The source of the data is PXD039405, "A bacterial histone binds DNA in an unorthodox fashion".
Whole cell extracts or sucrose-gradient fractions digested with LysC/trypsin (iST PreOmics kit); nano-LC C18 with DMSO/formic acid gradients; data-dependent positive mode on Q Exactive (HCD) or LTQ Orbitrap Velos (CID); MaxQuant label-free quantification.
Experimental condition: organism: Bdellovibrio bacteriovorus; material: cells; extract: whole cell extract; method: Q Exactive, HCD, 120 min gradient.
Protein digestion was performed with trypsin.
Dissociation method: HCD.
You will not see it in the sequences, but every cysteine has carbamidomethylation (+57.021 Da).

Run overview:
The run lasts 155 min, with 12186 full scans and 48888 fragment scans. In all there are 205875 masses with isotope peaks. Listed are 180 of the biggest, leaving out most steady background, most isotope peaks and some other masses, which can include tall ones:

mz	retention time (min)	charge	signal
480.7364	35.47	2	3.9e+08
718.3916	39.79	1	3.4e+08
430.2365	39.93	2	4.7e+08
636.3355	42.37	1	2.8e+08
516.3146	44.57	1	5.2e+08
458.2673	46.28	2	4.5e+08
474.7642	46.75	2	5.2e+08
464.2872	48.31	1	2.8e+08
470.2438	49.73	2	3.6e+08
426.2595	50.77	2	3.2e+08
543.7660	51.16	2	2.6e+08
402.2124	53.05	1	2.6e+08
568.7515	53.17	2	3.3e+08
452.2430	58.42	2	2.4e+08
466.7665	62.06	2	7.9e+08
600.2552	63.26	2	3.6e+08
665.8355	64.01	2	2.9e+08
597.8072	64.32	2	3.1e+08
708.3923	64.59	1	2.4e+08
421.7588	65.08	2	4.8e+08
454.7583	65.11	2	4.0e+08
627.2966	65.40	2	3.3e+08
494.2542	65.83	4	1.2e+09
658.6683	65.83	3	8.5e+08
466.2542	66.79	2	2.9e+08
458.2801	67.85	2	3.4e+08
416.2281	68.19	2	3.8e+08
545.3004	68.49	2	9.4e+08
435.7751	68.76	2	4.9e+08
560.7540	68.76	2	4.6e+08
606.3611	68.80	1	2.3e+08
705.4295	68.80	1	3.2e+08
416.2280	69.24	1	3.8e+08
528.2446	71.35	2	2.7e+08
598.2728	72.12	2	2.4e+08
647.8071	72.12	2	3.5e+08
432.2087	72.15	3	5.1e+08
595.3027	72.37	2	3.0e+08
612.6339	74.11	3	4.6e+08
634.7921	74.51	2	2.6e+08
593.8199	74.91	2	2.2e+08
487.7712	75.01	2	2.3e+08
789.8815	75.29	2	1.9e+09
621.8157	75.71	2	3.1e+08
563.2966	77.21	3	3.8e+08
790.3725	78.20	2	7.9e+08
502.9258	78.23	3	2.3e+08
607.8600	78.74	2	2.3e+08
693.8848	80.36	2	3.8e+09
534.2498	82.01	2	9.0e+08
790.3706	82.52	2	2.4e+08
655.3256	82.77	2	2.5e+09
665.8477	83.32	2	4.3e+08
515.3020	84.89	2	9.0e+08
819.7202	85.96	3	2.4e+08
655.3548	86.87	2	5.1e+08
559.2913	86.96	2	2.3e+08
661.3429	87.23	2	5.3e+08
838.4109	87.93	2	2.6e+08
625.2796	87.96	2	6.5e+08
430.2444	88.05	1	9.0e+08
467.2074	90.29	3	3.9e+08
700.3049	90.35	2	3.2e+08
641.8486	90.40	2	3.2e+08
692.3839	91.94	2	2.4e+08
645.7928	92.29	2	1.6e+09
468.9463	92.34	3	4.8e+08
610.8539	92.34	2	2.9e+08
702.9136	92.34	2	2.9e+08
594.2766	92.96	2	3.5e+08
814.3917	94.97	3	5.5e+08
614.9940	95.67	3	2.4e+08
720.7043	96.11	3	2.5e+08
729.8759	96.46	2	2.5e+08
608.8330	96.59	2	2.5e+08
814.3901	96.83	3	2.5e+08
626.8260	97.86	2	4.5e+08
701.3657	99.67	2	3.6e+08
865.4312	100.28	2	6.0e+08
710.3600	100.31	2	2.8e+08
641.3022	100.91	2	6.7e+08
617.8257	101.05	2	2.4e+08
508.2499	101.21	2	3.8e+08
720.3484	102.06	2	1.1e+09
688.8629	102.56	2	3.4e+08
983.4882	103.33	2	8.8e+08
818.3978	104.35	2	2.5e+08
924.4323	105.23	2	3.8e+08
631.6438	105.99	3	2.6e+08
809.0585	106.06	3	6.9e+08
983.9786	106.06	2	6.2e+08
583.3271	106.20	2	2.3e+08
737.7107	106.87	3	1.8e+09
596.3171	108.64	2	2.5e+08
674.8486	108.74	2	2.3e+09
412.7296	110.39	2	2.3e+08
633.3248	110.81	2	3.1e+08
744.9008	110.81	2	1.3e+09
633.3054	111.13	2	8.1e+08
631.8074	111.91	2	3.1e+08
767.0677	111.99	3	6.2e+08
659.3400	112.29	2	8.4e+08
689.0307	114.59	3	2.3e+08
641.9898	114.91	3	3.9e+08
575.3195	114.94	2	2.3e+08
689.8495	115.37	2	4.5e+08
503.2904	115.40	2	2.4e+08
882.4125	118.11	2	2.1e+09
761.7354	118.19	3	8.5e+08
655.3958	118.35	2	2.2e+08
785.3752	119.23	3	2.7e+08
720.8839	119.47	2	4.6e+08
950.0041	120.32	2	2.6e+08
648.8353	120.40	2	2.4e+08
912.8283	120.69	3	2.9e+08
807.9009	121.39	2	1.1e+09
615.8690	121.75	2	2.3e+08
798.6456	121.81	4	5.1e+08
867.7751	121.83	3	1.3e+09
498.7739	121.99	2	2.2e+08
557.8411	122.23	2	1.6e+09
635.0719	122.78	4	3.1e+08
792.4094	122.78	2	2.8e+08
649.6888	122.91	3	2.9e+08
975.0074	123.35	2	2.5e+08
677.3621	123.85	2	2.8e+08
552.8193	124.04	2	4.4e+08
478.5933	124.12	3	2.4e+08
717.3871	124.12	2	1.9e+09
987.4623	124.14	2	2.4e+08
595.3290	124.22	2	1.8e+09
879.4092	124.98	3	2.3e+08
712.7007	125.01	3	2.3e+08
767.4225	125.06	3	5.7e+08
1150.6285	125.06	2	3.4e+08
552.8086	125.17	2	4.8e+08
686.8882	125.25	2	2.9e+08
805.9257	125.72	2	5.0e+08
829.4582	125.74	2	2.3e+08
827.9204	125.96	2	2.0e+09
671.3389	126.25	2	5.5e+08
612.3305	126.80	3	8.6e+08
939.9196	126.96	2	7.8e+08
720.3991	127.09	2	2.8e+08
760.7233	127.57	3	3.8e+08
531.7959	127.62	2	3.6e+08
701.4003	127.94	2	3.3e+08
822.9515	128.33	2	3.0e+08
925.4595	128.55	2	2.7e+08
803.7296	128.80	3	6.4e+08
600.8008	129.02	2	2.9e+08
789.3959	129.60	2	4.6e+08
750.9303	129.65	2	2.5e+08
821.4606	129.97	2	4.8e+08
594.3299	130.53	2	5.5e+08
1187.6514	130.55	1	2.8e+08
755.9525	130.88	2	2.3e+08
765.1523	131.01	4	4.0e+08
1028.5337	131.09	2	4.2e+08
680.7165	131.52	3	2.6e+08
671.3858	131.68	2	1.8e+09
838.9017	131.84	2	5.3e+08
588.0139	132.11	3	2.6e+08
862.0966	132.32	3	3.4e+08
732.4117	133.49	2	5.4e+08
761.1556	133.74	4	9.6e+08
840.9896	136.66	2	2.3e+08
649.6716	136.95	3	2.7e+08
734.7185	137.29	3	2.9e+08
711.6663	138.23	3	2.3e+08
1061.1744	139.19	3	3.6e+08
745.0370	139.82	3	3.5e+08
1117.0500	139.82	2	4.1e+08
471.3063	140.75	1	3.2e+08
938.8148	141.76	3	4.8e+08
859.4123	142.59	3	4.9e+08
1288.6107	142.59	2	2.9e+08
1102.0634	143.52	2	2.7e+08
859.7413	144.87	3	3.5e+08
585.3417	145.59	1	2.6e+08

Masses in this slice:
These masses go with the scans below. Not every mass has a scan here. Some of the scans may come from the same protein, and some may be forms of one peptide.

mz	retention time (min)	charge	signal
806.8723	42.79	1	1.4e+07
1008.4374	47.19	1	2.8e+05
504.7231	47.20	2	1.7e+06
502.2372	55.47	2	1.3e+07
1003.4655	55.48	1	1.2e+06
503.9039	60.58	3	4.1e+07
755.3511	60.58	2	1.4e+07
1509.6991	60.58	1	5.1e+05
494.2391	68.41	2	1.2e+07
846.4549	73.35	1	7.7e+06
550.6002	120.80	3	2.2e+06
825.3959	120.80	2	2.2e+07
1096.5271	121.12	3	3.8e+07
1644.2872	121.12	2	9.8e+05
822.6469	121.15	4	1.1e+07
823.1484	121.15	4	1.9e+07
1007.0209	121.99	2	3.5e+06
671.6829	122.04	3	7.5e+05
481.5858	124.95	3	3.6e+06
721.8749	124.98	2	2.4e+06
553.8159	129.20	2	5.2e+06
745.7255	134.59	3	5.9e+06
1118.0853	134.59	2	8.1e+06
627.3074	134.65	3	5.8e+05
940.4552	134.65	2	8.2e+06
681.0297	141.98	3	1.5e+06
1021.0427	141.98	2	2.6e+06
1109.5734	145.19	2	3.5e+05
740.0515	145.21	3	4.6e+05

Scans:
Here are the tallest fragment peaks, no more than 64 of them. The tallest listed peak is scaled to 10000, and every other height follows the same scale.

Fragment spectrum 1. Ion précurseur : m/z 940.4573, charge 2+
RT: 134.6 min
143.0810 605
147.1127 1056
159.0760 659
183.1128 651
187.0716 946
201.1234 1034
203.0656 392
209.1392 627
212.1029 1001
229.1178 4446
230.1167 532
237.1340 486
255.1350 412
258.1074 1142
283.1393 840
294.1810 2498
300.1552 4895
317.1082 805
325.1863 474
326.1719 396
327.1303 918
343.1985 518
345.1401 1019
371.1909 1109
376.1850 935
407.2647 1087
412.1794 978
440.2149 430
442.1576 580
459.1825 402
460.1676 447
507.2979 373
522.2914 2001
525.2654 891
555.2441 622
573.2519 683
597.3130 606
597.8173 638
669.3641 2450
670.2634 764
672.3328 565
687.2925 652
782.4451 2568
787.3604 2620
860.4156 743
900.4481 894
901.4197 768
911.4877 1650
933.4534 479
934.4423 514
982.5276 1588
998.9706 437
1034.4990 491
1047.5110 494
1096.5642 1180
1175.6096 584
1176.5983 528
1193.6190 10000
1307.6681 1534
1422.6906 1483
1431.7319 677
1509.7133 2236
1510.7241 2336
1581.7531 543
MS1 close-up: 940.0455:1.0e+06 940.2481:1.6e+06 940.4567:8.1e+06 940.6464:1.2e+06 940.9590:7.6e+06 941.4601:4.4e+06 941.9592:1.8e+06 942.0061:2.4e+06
ID: LDAASDNPNAELFDIFK
Confidence: 99%
Not ruled out: n/a
From: Signal peptidase I (lepB, Q6MPJ9)
Labelled peaks: int(AA) 143.08 | y1 147.11 | int(AS) 159.08 | int(DA) 187.07 | a2 201.12 | int(SD) 203.07 | int(NP) 212.10 | b2 229.12 | int(DAA) 258.11 | int(PNA) 283.14 | y2 294.18 | b3 300.16 | int(SDN) 317.11 | int(DNP) 327.13 | a4 343.20 | int(DAAS) 345.14 | b4 371.19 | int(LFD) 376.19 | y3 407.26 | int(PNAE) 412.18 | b5-H2O 440.21 | y4 522.29 | int(PNAEL) 525.27 | b6-H2O 555.24 | b6 573.25 | y10^2+ 597.31 | y10^2+ 13C 597.82 | y5 669.36 | b7-NH3 670.26 | int(PNAELF) 672.33 | b7 687.29 | y6 782.45 | y7 911.49 | y8 982.53 | y9 1096.56 | y10-H2O 1175.61 | y10-NH3 1176.60 | y10 1193.62 | y11 1307.67 | y12 1422.69 | y13 1509.71 | y13 13C 1510.72

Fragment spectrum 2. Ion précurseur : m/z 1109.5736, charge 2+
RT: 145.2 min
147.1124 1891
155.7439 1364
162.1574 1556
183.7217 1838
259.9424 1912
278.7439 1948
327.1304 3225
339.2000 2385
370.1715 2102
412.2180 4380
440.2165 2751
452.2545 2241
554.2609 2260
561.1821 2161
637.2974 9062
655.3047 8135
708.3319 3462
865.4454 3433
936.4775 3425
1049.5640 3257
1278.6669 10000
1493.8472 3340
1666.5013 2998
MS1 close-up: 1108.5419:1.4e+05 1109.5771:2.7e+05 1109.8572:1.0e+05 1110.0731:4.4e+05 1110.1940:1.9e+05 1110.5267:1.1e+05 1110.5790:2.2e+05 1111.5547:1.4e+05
ID: [Gln->pyro-Glu]-QGTGINTATITQIAQDVAAAYK
Confidence: 90%
Not ruled out: n/a
From: Uridylate kinase (pyrH, Q6MGY5)
Labelled peaks: y1 147.11 | b4 327.13 | a5 412.22 | b5 440.22 | y4 452.25 | b6 554.26 | b7-H2O 637.30 | b7 655.30 | b8-H2O 708.33 | y8 865.45 | y9 936.48 | y10 1049.56 | y12 1278.67

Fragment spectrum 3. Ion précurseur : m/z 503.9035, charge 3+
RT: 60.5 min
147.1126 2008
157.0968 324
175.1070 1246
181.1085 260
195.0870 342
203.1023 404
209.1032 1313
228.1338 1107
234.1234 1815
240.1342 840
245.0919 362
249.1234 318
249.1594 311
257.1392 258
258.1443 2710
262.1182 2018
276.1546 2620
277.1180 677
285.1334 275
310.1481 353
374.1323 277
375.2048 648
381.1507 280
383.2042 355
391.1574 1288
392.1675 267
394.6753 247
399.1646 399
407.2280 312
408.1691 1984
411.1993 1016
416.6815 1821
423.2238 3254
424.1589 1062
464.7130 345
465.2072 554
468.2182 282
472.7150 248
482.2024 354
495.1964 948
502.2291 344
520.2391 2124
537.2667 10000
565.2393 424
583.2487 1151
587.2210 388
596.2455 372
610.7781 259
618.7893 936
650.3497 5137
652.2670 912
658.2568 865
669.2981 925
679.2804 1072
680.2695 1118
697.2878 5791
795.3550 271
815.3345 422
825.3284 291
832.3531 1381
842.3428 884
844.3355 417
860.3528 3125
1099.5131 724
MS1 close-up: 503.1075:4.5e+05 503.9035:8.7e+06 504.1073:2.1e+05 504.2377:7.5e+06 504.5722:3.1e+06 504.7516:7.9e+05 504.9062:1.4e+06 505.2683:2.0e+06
ID: TTAHGDNYINFEK
Confidence: 99%
Not ruled out: n/a
From: Cytochrome c oxidase subunit 1 (ctaD, Q6MR14)
Labelled peaks: y1 147.11 | a2 175.11 | int(AH-CO) 181.11 | int(HG) 195.09 | b2 203.10 | int(AH) 209.10 | int(IN) 228.13 | int(NF-CO) 234.12 | int(FE-CO) 249.12 | y2-H2O 258.14 | int(NF) 262.12 | y2 276.15 | int(FE) 277.12 | int(TAH) 310.15 | int(INF) 375.20 | int(AHGD) 381.15 | a4 383.20 | b4 411.20 | y3 423.22 | int(HGDN) 424.16 | b5 468.22 | y4-NH3 520.24 | y4 537.27 | b6-H2O 565.24 | b6 583.25 | y10^2+ 618.79 | y5 650.35 | a7 669.30 | b7-H2O 679.28 | b7-NH3 680.27 | b7 697.29 | a8 832.35 | b8-H2O 842.34 | b8 860.35 | y9 1099.51

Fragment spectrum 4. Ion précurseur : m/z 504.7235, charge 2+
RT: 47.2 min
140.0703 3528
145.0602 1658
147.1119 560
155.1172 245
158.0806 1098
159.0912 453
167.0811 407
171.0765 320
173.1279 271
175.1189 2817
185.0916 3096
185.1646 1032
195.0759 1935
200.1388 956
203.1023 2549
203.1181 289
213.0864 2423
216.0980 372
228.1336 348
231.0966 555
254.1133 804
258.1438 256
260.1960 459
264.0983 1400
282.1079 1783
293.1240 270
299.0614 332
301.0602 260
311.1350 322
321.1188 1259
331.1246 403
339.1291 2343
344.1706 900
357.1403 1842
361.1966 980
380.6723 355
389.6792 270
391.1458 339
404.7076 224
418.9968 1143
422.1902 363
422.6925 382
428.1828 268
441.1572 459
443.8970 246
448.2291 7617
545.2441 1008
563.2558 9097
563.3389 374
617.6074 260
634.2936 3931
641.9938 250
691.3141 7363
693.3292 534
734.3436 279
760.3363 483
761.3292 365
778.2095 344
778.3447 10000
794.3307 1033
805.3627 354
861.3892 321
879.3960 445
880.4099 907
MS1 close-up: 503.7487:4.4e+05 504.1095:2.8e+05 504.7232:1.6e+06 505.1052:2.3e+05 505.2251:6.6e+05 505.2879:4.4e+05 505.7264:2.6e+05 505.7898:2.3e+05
ID: ETSGADSWR
Confidence: 99%
Not ruled out: n/a
From: Signal peptidase I (lepB, Q6MPJ9)
Labelled peaks: int(SG) 145.06 | imm W 159.09 | y1 175.12 | a2 203.10 | b2-H2O 213.09 | int(SGA) 216.10 | b2 231.10 | int(SGAD) 331.12 | y2-NH3 344.17 | b4-H2O 357.14 | y2 361.20 | y7-H2O^2+ 380.67 | y7^2+ 389.68 | y3 448.23 | y4-H2O 545.24 | y4 563.26 | y5 634.29 | y6 691.31 | y7-H2O 760.34 | y7 778.34 | y8-H2O 861.39 | y8 879.40

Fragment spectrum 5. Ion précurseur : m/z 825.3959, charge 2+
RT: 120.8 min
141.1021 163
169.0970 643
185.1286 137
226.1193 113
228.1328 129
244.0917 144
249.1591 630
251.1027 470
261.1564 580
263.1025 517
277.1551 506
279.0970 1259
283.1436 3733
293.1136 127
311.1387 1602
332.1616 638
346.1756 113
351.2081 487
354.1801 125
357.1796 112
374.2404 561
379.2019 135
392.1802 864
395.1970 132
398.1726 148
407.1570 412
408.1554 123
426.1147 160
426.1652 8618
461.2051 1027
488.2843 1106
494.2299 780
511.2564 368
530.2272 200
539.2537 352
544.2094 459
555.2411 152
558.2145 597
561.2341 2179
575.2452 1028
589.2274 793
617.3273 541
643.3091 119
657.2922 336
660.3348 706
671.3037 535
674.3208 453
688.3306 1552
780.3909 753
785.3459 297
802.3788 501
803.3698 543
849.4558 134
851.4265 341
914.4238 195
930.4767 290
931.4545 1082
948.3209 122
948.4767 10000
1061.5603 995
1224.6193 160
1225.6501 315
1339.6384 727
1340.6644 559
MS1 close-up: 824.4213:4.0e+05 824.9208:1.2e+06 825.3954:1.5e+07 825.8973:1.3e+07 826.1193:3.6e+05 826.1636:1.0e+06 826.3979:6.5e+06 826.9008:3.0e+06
ID: YFDYIPAYENLNK
Confidence: 99%
Not ruled out: n/a
From: Cytochrome c oxidase subunit 1 (ctaD, Q6MR14)
Labelled peaks: int(PA-CO) 141.10 | int(PA) 169.10 | int(NL) 228.13 | int(EN) 244.09 | int(YI-CO) 249.16 | int(DY-CO) 251.10 | y2 261.16 | int(FD) 263.10 | int(YI) 277.16 | int(DY) 279.10 | a2 283.14 | int(YE) 293.11 | b2 311.14 | int(PAY) 332.16 | int(ENL) 357.18 | y3 374.24 | int(DYI) 392.18 | a3 398.17 | int(YEN) 407.16 | b3-H2O 408.16 | b3 426.17 | int(PAYE) 461.21 | y4 488.28 | int(FDYI) 539.25 | a4 561.23 | int(PAYEN) 575.25 | b4 589.23 | y5 617.33 | int(PAYENL) 688.33 | y6 780.39 | y7 851.43 | y8-H2O 930.48 | y8-NH3 931.45 | y8 948.48 | y9 1061.56 | y10 1224.62 | y11 1339.64

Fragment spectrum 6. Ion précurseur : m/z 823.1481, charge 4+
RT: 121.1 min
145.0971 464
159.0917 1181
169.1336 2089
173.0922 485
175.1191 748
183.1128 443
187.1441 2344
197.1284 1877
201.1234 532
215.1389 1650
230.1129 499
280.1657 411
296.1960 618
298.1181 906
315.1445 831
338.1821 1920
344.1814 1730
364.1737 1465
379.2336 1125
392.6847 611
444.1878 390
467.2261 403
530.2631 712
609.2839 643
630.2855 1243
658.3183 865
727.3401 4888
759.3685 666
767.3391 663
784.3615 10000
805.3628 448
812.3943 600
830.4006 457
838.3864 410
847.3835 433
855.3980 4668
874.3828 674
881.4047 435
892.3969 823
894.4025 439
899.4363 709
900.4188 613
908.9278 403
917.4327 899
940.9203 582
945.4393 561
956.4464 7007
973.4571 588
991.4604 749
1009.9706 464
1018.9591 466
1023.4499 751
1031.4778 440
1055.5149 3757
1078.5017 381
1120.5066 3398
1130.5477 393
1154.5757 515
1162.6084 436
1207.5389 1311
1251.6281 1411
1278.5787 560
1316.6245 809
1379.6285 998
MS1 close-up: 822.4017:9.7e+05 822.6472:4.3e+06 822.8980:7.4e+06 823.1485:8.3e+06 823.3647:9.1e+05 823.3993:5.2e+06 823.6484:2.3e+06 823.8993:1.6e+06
ID: TLEWQTASPPPHDNFSVEPVVTAGPYEYR with an M+2 precursor
Confidence: 98%
Not ruled out: n/a
From: Cytochrome c oxidase subunit 1 (ctaD, Q6MR14)
Labelled peaks: int(TA-CO) 145.10 | imm W 159.09 | int(TA) 173.09 | y1 175.12 | int(VT-H2O) 183.11 | a2 187.14 | b2-H2O 197.13 | int(VT) 201.12 | b2 215.14 | int(QT) 230.11 | int(PVV) 296.20 | int(WQ) 315.14 | y2 338.18 | b3 344.18 | y5^2+ 364.17 | y6^2+ 392.68 | int(EWQ) 444.19 | y3 467.23 | b4 530.26 | y4 630.29 | b5 658.32 | y5 727.34 | b6 759.37 | y6-NH3 767.34 | y6 784.36 | b7-H2O 812.39 | b7 830.40 | y7 855.40 | b8 917.43 | b17-H2O^2+ 945.44 | y8 956.45 | b18-H2O^2+ 1009.97 | y18-H2O^2+ 1031.48 | y9 1055.51 | y10 1154.58 | y11 1251.63

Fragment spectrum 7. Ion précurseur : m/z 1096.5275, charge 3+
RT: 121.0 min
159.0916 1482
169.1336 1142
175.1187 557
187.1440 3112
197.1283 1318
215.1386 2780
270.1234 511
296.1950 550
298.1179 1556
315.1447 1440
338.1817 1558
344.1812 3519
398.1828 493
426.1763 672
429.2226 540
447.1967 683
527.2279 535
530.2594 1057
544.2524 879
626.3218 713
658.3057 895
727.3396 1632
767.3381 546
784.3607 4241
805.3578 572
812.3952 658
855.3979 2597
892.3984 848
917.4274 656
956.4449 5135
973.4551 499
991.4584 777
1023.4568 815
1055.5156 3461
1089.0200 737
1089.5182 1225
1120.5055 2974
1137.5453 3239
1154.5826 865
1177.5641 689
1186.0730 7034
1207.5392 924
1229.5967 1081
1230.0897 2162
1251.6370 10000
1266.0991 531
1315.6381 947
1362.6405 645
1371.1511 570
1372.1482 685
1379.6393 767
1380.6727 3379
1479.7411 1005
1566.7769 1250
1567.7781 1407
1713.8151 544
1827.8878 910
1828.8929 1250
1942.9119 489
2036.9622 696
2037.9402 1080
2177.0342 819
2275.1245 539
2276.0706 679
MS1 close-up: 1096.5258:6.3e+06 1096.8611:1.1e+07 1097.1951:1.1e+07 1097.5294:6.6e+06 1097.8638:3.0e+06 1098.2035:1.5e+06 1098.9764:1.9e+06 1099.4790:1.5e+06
ID: TLEWQTASPPPHDNFSVEPVVTAGPYEYR
Confidence: 99%
Not ruled out: n/a
From: Cytochrome c oxidase subunit 1 (ctaD, Q6MR14)
Labelled peaks: imm W 159.09 | y1 175.12 | a2 187.14 | b2-H2O 197.13 | b2 215.14 | int(PVV) 296.20 | int(WQ) 315.14 | y2 338.18 | b3 344.18 | int(PPPH) 429.22 | int(PPHD) 447.20 | b4 530.26 | int(PPPHD) 544.25 | y11^2+ 626.32 | y5 727.34 | y6-NH3 767.34 | y6 784.36 | b7-H2O 812.40 | y7 855.40 | b8 917.43 | y8 956.44 | y9 1055.52 | y19^2+ 1089.02 | y19^2+ 13C 1089.52 | y20^2+ 1137.55 | y10 1154.58 | y21-NH3^2+ 1177.56 | y21^2+ 1186.07 | y22^2+ 1229.60 | y22^2+ 13C 1230.09 | y11 1251.64 | y24^2+ 1315.64 | y25-NH3^2+ 1371.15 | y12 1380.67 | y13 1479.74 | y14 1566.78 | y14 13C 1567.78 | y16 1827.89 | y16 13C 1828.89 | y17 1942.91 | y19 2177.03

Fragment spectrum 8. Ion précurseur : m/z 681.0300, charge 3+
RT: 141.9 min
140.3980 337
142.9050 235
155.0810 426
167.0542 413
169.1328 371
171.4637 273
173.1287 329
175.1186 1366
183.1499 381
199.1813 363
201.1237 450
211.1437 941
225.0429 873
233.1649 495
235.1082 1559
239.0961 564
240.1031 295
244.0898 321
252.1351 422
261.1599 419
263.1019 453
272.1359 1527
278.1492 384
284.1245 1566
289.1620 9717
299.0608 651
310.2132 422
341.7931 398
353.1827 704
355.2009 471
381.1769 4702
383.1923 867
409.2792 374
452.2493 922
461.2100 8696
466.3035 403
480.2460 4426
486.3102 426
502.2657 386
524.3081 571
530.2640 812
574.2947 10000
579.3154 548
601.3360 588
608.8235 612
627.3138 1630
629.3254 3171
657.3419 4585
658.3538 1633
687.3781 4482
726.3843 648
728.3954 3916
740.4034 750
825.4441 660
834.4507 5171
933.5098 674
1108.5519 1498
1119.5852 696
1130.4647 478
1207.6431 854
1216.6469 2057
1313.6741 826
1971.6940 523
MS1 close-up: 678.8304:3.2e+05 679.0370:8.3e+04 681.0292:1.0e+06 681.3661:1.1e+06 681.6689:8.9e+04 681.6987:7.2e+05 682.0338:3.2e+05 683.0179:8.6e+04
ID: DFGPLVVPPGEVFLLGDNR
Confidence: 99%
Not ruled out: n/a
From: Signal peptidase I (lepB, Q6MPJ9)
Labelled peaks: int(GP) 155.08 | y1 175.12 | int(PL-CO) 183.15 | int(PL) 211.14 | int(FL-CO) 233.16 | a2 235.11 | int(PPG) 252.14 | int(FL) 261.16 | b2 263.10 | y2-NH3 272.14 | int(PGE) 284.12 | y2 289.16 | int(PLV) 310.21 | int(PPGE) 381.18 | int(PGEV) 383.19 | int(PLVV) 409.28 | y4 461.21 | int(PPGEV) 480.25 | a5 502.27 | b5 530.26 | y5 574.29 | a6 601.34 | y11^2+ 608.82 | int(PPGEVF) 627.31 | b6 629.33 | y12^2+ 657.34 | y6 687.38 | b7 728.40 | b8 825.44 | y7 834.45 | y8 933.51 | b11 1108.55 | y10 1119.59 | b12 1207.64 | y11 1216.65 | y12 1313.67

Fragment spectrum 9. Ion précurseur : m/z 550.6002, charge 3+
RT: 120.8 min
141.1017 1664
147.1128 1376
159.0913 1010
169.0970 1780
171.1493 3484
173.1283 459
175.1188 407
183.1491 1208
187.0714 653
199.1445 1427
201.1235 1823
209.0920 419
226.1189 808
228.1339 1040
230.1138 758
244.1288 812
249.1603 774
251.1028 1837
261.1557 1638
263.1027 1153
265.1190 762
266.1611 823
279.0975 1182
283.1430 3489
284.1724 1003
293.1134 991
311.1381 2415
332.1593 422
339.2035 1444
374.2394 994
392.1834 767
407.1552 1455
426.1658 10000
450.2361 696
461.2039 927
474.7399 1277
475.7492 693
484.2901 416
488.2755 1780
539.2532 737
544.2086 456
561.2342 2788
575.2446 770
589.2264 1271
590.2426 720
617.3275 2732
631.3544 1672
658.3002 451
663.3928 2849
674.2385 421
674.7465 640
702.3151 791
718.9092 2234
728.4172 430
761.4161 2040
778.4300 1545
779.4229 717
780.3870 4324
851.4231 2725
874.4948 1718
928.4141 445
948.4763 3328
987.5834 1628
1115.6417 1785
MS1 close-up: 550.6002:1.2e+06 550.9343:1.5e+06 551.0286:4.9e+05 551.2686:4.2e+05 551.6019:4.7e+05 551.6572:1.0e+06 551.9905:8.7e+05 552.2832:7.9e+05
Same neutral mass as scan 5, at another charge and at about the same time. Recurring here: that scan's b4, y2, y3, y4, y5, y6, y7 and y8.
ID: YFDYIPAYENLNK
Confidence: 99%
Not ruled out: n/a
From: Cytochrome c oxidase subunit 1 (ctaD, Q6MR14)
Labelled peaks: int(PA-CO) 141.10 | y1 147.11 | int(PA) 169.10 | int(NL) 228.13 | y2-NH3 244.13 | int(DY-CO) 251.10 | y2 261.16 | int(FD) 263.10 | int(YE-CO) 265.12 | int(DY) 279.10 | a2 283.14 | int(YE) 293.11 | b2 311.14 | int(PAY) 332.16 | y3 374.24 | int(DYI) 392.18 | int(YEN) 407.16 | b3 426.17 | int(PAYE) 461.20 | y8^2+ 474.74 | y4 488.28 | a4 561.23 | int(PAYEN) 575.24 | b4 589.23 | y5 617.33 | b5 702.32 | y6 780.39 | y7 851.42 | y8 948.48

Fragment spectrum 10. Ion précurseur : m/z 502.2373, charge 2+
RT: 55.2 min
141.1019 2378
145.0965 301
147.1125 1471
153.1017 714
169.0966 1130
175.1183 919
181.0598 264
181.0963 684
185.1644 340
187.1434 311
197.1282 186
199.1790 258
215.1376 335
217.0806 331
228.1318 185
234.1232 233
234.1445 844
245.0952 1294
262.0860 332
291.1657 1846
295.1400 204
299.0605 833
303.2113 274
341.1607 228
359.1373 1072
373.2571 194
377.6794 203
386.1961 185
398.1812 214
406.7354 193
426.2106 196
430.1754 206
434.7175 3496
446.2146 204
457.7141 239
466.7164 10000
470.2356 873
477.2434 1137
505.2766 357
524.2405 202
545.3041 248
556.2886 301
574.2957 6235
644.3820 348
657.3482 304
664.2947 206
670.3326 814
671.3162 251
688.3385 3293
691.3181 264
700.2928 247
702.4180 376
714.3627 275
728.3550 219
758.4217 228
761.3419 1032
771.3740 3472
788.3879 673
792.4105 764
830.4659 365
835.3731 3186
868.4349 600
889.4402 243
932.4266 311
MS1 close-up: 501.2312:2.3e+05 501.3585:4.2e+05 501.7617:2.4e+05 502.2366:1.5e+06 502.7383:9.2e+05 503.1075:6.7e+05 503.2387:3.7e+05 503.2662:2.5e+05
ID: APM[Oxidation]NPWGSK
Confidence: 99%
Not ruled out: n/a
From: Cytochrome c oxidase subunit 1 (ctaD, Q6MR14)
Labelled peaks: a2 141.10 | y1 147.11 | b2 169.10 | y2 234.14 | int(PM[Oxidation]) 245.10 | int(M[Oxidation]N) 262.09 | y3 291.17 | int(PWG) 341.16 | int(PM[Oxidation]N) 359.14 | int(NPW) 398.18 | b4 430.18 | y8-CH4SO^2+ 434.72 | y8-H2O^2+ 457.71 | y8^2+ 466.72 | prec-CH4SO^2+ 470.24 | y4 477.24 | y5-H2O 556.29 | y5 574.30 | y6-H2O 670.33 | y6-NH3 671.32 | y6 688.34 | y7-CH4SO 771.37 | y7 835.37 | y8 932.43

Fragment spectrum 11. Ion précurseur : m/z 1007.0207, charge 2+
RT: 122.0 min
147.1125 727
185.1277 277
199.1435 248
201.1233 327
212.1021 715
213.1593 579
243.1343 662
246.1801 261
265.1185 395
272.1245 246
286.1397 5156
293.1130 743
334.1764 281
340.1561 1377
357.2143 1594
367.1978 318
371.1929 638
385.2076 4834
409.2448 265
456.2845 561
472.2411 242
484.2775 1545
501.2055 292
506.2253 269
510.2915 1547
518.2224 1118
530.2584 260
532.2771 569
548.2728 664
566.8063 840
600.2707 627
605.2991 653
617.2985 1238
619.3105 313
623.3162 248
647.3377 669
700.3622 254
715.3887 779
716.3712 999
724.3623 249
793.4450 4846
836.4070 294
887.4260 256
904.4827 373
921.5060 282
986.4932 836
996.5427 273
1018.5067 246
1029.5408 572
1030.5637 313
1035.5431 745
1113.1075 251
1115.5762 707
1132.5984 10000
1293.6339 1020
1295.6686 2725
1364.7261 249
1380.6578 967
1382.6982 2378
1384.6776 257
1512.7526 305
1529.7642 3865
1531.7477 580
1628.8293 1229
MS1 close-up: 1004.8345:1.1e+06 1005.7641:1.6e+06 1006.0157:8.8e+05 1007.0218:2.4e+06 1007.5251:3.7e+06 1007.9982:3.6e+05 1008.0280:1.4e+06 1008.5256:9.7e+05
ID: GDIVVFSYPNQPSVTYVK
Confidence: 99%
Not ruled out: n/a
From: Signal peptidase I (lepB, Q6MPJ9)
Labelled peaks: y1 147.11 | int(VV) 199.14 | int(VT) 201.12 | int(PN) 212.10 | int(IV) 213.16 | y2 246.18 | int(TY) 265.12 | b3 286.14 | int(VFS) 334.18 | a4 357.21 | b4-H2O 367.20 | b4 385.21 | y3 409.24 | a5 456.28 | b5 484.28 | y4 510.29 | int(PSVTY) 548.27 | y10^2+ 566.81 | int(PNQPSV) 623.32 | int(PSVTYV) 647.34 | b7-H2O 700.36 | y7 793.45 | y8-NH3 904.48 | y8 921.51 | y9 1035.54 | y10-NH3 1115.58 | y10 1132.60 | y11 1295.67 | y12 1382.70 | y13 1529.76 | y14 1628.83

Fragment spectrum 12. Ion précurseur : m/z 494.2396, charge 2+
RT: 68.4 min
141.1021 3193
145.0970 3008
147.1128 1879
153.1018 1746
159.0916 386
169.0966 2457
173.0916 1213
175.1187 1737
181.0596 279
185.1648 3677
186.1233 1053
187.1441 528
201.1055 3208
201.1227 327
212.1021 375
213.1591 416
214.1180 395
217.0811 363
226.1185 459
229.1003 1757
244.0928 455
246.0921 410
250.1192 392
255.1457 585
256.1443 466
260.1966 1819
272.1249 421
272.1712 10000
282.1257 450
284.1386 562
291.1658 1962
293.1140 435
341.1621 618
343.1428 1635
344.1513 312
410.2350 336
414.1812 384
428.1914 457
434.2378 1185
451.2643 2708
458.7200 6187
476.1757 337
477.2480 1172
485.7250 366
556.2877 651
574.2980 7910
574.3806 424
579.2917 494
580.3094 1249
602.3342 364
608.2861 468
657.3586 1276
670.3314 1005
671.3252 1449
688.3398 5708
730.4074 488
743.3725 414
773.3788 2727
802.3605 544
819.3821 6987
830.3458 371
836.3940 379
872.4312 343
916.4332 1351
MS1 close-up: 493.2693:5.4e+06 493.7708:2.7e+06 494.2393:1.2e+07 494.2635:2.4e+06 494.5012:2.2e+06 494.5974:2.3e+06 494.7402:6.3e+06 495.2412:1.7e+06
Against scan 10, this peptide measures about 16.00 Da lighter. Shared peaks include that scan's b2, y1, y3, y4, y5 and y6. Shifted by that mass, divided by the ion's charge: that scan's b4 to 414.18, y7 to 819.38, y8 to 916.43, y8^2+ to 458.72.
ID: APMNPWGSK
Confidence: 99%
Not ruled out: n/a
From: Cytochrome c oxidase subunit 1 (ctaD, Q6MR14)
Labelled peaks: a2 141.10 | y1 147.11 | imm W 159.09 | b2 169.10 | int(PM-CO) 201.11 | int(NP) 212.10 | int(PM) 229.10 | int(MN) 246.09 | int(PW-CO) 256.14 | b3-H2O 282.13 | int(PW) 284.14 | y3 291.17 | int(PWG) 341.16 | int(PMN) 343.14 | b4 414.18 | int(PWGS) 428.19 | y8^2+ 458.72 | y4 477.25 | prec-NH3^2+ 485.73 | y5-H2O 556.29 | y5 574.30 | y6-H2O 670.33 | y6 688.34 | y7-NH3 802.36 | y7 819.38 | y8 916.43

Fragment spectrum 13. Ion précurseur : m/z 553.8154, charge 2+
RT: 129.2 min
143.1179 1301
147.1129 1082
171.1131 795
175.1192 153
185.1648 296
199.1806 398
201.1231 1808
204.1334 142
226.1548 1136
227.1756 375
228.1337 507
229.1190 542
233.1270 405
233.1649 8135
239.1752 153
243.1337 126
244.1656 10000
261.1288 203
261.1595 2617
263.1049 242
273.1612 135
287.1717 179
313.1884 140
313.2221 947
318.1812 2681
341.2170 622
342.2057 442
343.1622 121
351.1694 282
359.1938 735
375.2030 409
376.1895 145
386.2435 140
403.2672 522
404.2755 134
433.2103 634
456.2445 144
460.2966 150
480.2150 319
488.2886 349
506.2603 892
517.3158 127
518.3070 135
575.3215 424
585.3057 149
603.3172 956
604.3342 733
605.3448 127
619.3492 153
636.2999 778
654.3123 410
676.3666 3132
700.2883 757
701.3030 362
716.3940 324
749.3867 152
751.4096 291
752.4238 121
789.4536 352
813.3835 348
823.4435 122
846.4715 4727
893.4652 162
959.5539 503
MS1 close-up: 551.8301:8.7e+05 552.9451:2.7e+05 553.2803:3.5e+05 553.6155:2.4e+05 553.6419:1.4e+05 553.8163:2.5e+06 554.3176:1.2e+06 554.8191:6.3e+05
ID: FLGIGIFDPK
Confidence: 99%
Not ruled out: n/a
From: Cytochrome c oxidase subunit 1 (ctaD, Q6MR14)
Labelled peaks: int(LG-CO) 143.12 | y1 147.11 | int(LG) 171.11 | y2-H2O 226.15 | int(GIG) 228.13 | a2 233.16 | y2 244.17 | b2 261.16 | int(FD) 263.10 | b3 318.18 | int(LGIG) 341.22 | y3 359.19 | int(IFD) 376.19 | int(GIFD) 433.21 | b5 488.29 | y4 506.26 | y5 619.35 | y6 676.37 | y7 789.45 | y8 846.47 | y9 959.55

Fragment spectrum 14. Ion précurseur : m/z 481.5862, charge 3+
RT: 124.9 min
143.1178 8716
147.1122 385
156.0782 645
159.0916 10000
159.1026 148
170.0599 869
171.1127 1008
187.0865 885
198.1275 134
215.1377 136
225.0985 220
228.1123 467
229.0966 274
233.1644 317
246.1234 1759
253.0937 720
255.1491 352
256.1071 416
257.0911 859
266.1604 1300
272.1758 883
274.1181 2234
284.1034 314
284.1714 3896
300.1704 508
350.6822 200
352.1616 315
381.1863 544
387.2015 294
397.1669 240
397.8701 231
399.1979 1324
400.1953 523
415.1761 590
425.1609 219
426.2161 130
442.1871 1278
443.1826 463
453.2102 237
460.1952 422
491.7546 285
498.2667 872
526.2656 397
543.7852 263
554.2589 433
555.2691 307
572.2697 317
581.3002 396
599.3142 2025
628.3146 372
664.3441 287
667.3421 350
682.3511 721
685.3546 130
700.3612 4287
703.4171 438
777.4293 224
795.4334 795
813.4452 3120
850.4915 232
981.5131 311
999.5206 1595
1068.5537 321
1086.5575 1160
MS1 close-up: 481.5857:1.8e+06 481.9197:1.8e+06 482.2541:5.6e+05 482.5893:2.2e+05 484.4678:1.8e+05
ID: GIWSWLTTVDHK
Confidence: 98%
Not ruled out: n/a
From: Cytochrome c oxidase subunit 1 (ctaD, Q6MR14)
Labelled peaks: a2 143.12 | y1 147.11 | imm W 159.09 | b2 171.11 | int(LT) 215.14 | int(DH-CO) 225.10 | int(WS-CO) 246.12 | int(DH) 253.09 | int(WS-H2O) 256.11 | y2-H2O 266.16 | int(IW-CO) 272.18 | int(WS) 274.12 | y2 284.17 | int(IW) 300.17 | y6^2+ 350.68 | int(VDH) 352.16 | y3-H2O 381.19 | int(IWS) 387.20 | y3 399.20 | b4-H2O 426.22 | int(WSW-H2O) 442.19 | int(TVDH) 453.21 | int(WSW) 460.20 | y8-NH3^2+ 491.75 | y4 498.27 | y9^2+ 543.79 | y5-H2O 581.30 | y5 599.31 | y10-NH3^2+ 628.31 | y6-H2O 682.35 | y6 700.36 | y7-H2O 795.43 | y7 813.45 | y8-H2O 981.51 | y8 999.52 | y9-H2O 1068.55 | y9 1086.56

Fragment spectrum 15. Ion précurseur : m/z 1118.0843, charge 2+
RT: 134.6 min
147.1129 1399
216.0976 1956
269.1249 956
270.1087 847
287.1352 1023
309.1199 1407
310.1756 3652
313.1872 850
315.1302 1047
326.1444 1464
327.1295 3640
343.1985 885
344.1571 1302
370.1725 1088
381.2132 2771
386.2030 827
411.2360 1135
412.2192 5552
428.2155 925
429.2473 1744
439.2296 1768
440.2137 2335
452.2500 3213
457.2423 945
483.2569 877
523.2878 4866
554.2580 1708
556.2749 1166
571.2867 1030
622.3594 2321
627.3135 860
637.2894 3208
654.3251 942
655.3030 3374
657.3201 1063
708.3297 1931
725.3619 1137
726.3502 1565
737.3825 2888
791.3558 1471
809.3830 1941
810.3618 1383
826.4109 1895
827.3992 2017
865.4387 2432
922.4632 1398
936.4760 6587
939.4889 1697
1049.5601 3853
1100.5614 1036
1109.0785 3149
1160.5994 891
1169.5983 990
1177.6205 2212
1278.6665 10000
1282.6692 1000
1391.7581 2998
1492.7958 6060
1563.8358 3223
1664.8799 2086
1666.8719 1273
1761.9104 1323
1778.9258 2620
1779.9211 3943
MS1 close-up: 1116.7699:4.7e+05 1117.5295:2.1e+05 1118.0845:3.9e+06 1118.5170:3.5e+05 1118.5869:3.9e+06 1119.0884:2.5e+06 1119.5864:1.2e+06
Compared with scan 2, the neutral mass is about 17.02 Da heavier. Recurring here: that scan's y1, y4, y8, y9, y10 and y12. Moved by the same mass: scan 2's b4 to 344.16, b5 to 457.24, b6 to 571.29.
ID: QGTGINTATITQIAQDVAAAYK
Confidence: 99%
Not ruled out: n/a
From: Uridylate kinase (pyrH, Q6MGY5)
Labelled peaks: y1 147.11 | int(NT) 216.10 | b3-H2O 269.12 | b3-NH3 270.11 | b3 287.14 | y2 310.18 | int(QIA) 313.19 | int(AQD) 315.13 | b4-H2O 326.14 | b4-NH3 327.13 | int(ITQ) 343.20 | b4 344.16 | y3 381.21 | int(TGIN) 386.20 | int(IAQD) 428.22 | a5 429.25 | b5-H2O 439.23 | b5-NH3 440.21 | y4 452.25 | b5 457.24 | y5 523.29 | b6-NH3 554.26 | b6 571.29 | y6 622.36 | b7-H2O 654.33 | b7-NH3 655.30 | b8-H2O 725.36 | y7 737.38 | b9-H2O 826.41 | y8 865.44 | y9 936.48 | b10-H2O 939.49 | y10 1049.56 | prec-H2O^2+ 1109.08 | y11-NH3 1160.60 | y11 1177.62 | y12 1278.67 | b13-NH3 1282.67 | y13 1391.76 | y14 1492.80 | y15 1563.84 | y16 1664.88 | y17-NH3 1761.91 | y17 1778.93 | y17 13C 1779.92

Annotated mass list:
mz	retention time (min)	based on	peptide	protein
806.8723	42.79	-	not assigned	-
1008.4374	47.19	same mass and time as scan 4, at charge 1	ETSGADSWR	lepB
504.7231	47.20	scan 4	ETSGADSWR	lepB
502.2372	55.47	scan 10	APM[Oxidation]NPWGSK	ctaD
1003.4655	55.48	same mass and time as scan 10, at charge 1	APM[Oxidation]NPWGSK	ctaD
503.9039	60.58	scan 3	TTAHGDNYINFEK	ctaD
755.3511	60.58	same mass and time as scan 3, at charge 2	TTAHGDNYINFEK	ctaD
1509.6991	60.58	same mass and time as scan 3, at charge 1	TTAHGDNYINFEK	ctaD
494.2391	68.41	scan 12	APMNPWGSK	ctaD
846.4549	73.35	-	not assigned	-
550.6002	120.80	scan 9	YFDYIPAYENLNK	ctaD
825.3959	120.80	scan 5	YFDYIPAYENLNK	ctaD
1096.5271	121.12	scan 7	TLEWQTASPPPHDNFSVEPVVTAGPYEYR	ctaD
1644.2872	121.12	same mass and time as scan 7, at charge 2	TLEWQTASPPPHDNFSVEPVVTAGPYEYR	ctaD
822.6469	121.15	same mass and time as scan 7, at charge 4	TLEWQTASPPPHDNFSVEPVVTAGPYEYR	ctaD
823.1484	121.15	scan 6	TLEWQTASPPPHDNFSVEPVVTAGPYEYR with an M+2 precursor	ctaD
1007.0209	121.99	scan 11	GDIVVFSYPNQPSVTYVK	lepB
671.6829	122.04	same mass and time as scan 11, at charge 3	GDIVVFSYPNQPSVTYVK	lepB
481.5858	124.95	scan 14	GIWSWLTTVDHK	ctaD
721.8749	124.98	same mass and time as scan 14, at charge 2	GIWSWLTTVDHK	ctaD
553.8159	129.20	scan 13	FLGIGIFDPK	ctaD
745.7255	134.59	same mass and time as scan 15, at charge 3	QGTGINTATITQIAQDVAAAYK	pyrH
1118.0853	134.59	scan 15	QGTGINTATITQIAQDVAAAYK	pyrH
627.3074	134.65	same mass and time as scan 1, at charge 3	LDAASDNPNAELFDIFK	lepB
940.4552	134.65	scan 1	LDAASDNPNAELFDIFK	lepB
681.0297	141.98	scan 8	DFGPLVVPPGEVFLLGDNR	lepB
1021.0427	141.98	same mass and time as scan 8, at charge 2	DFGPLVVPPGEVFLLGDNR	lepB
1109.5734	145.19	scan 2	[Gln->pyro-Glu]-QGTGINTATITQIAQDVAAAYK	pyrH
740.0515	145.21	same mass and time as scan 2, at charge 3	[Gln->pyro-Glu]-QGTGINTATITQIAQDVAAAYK	pyrH

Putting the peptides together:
- Scans 1, 4, 8 and 11: 4 peptides of Signal peptidase I (lepB, Q6MPJ9). These scans cover residues 72-89, 118-143 and 154-172 of its 224 residues.
- Scans 3, 5, 6, 7, 9, 10, 12, 13 and 14: 6 peptides of Cytochrome c oxidase subunit 1 (ctaD, Q6MR14). These scans cover residues 4-28, 231-240, 456-468 and 498-535 of its 535 residues.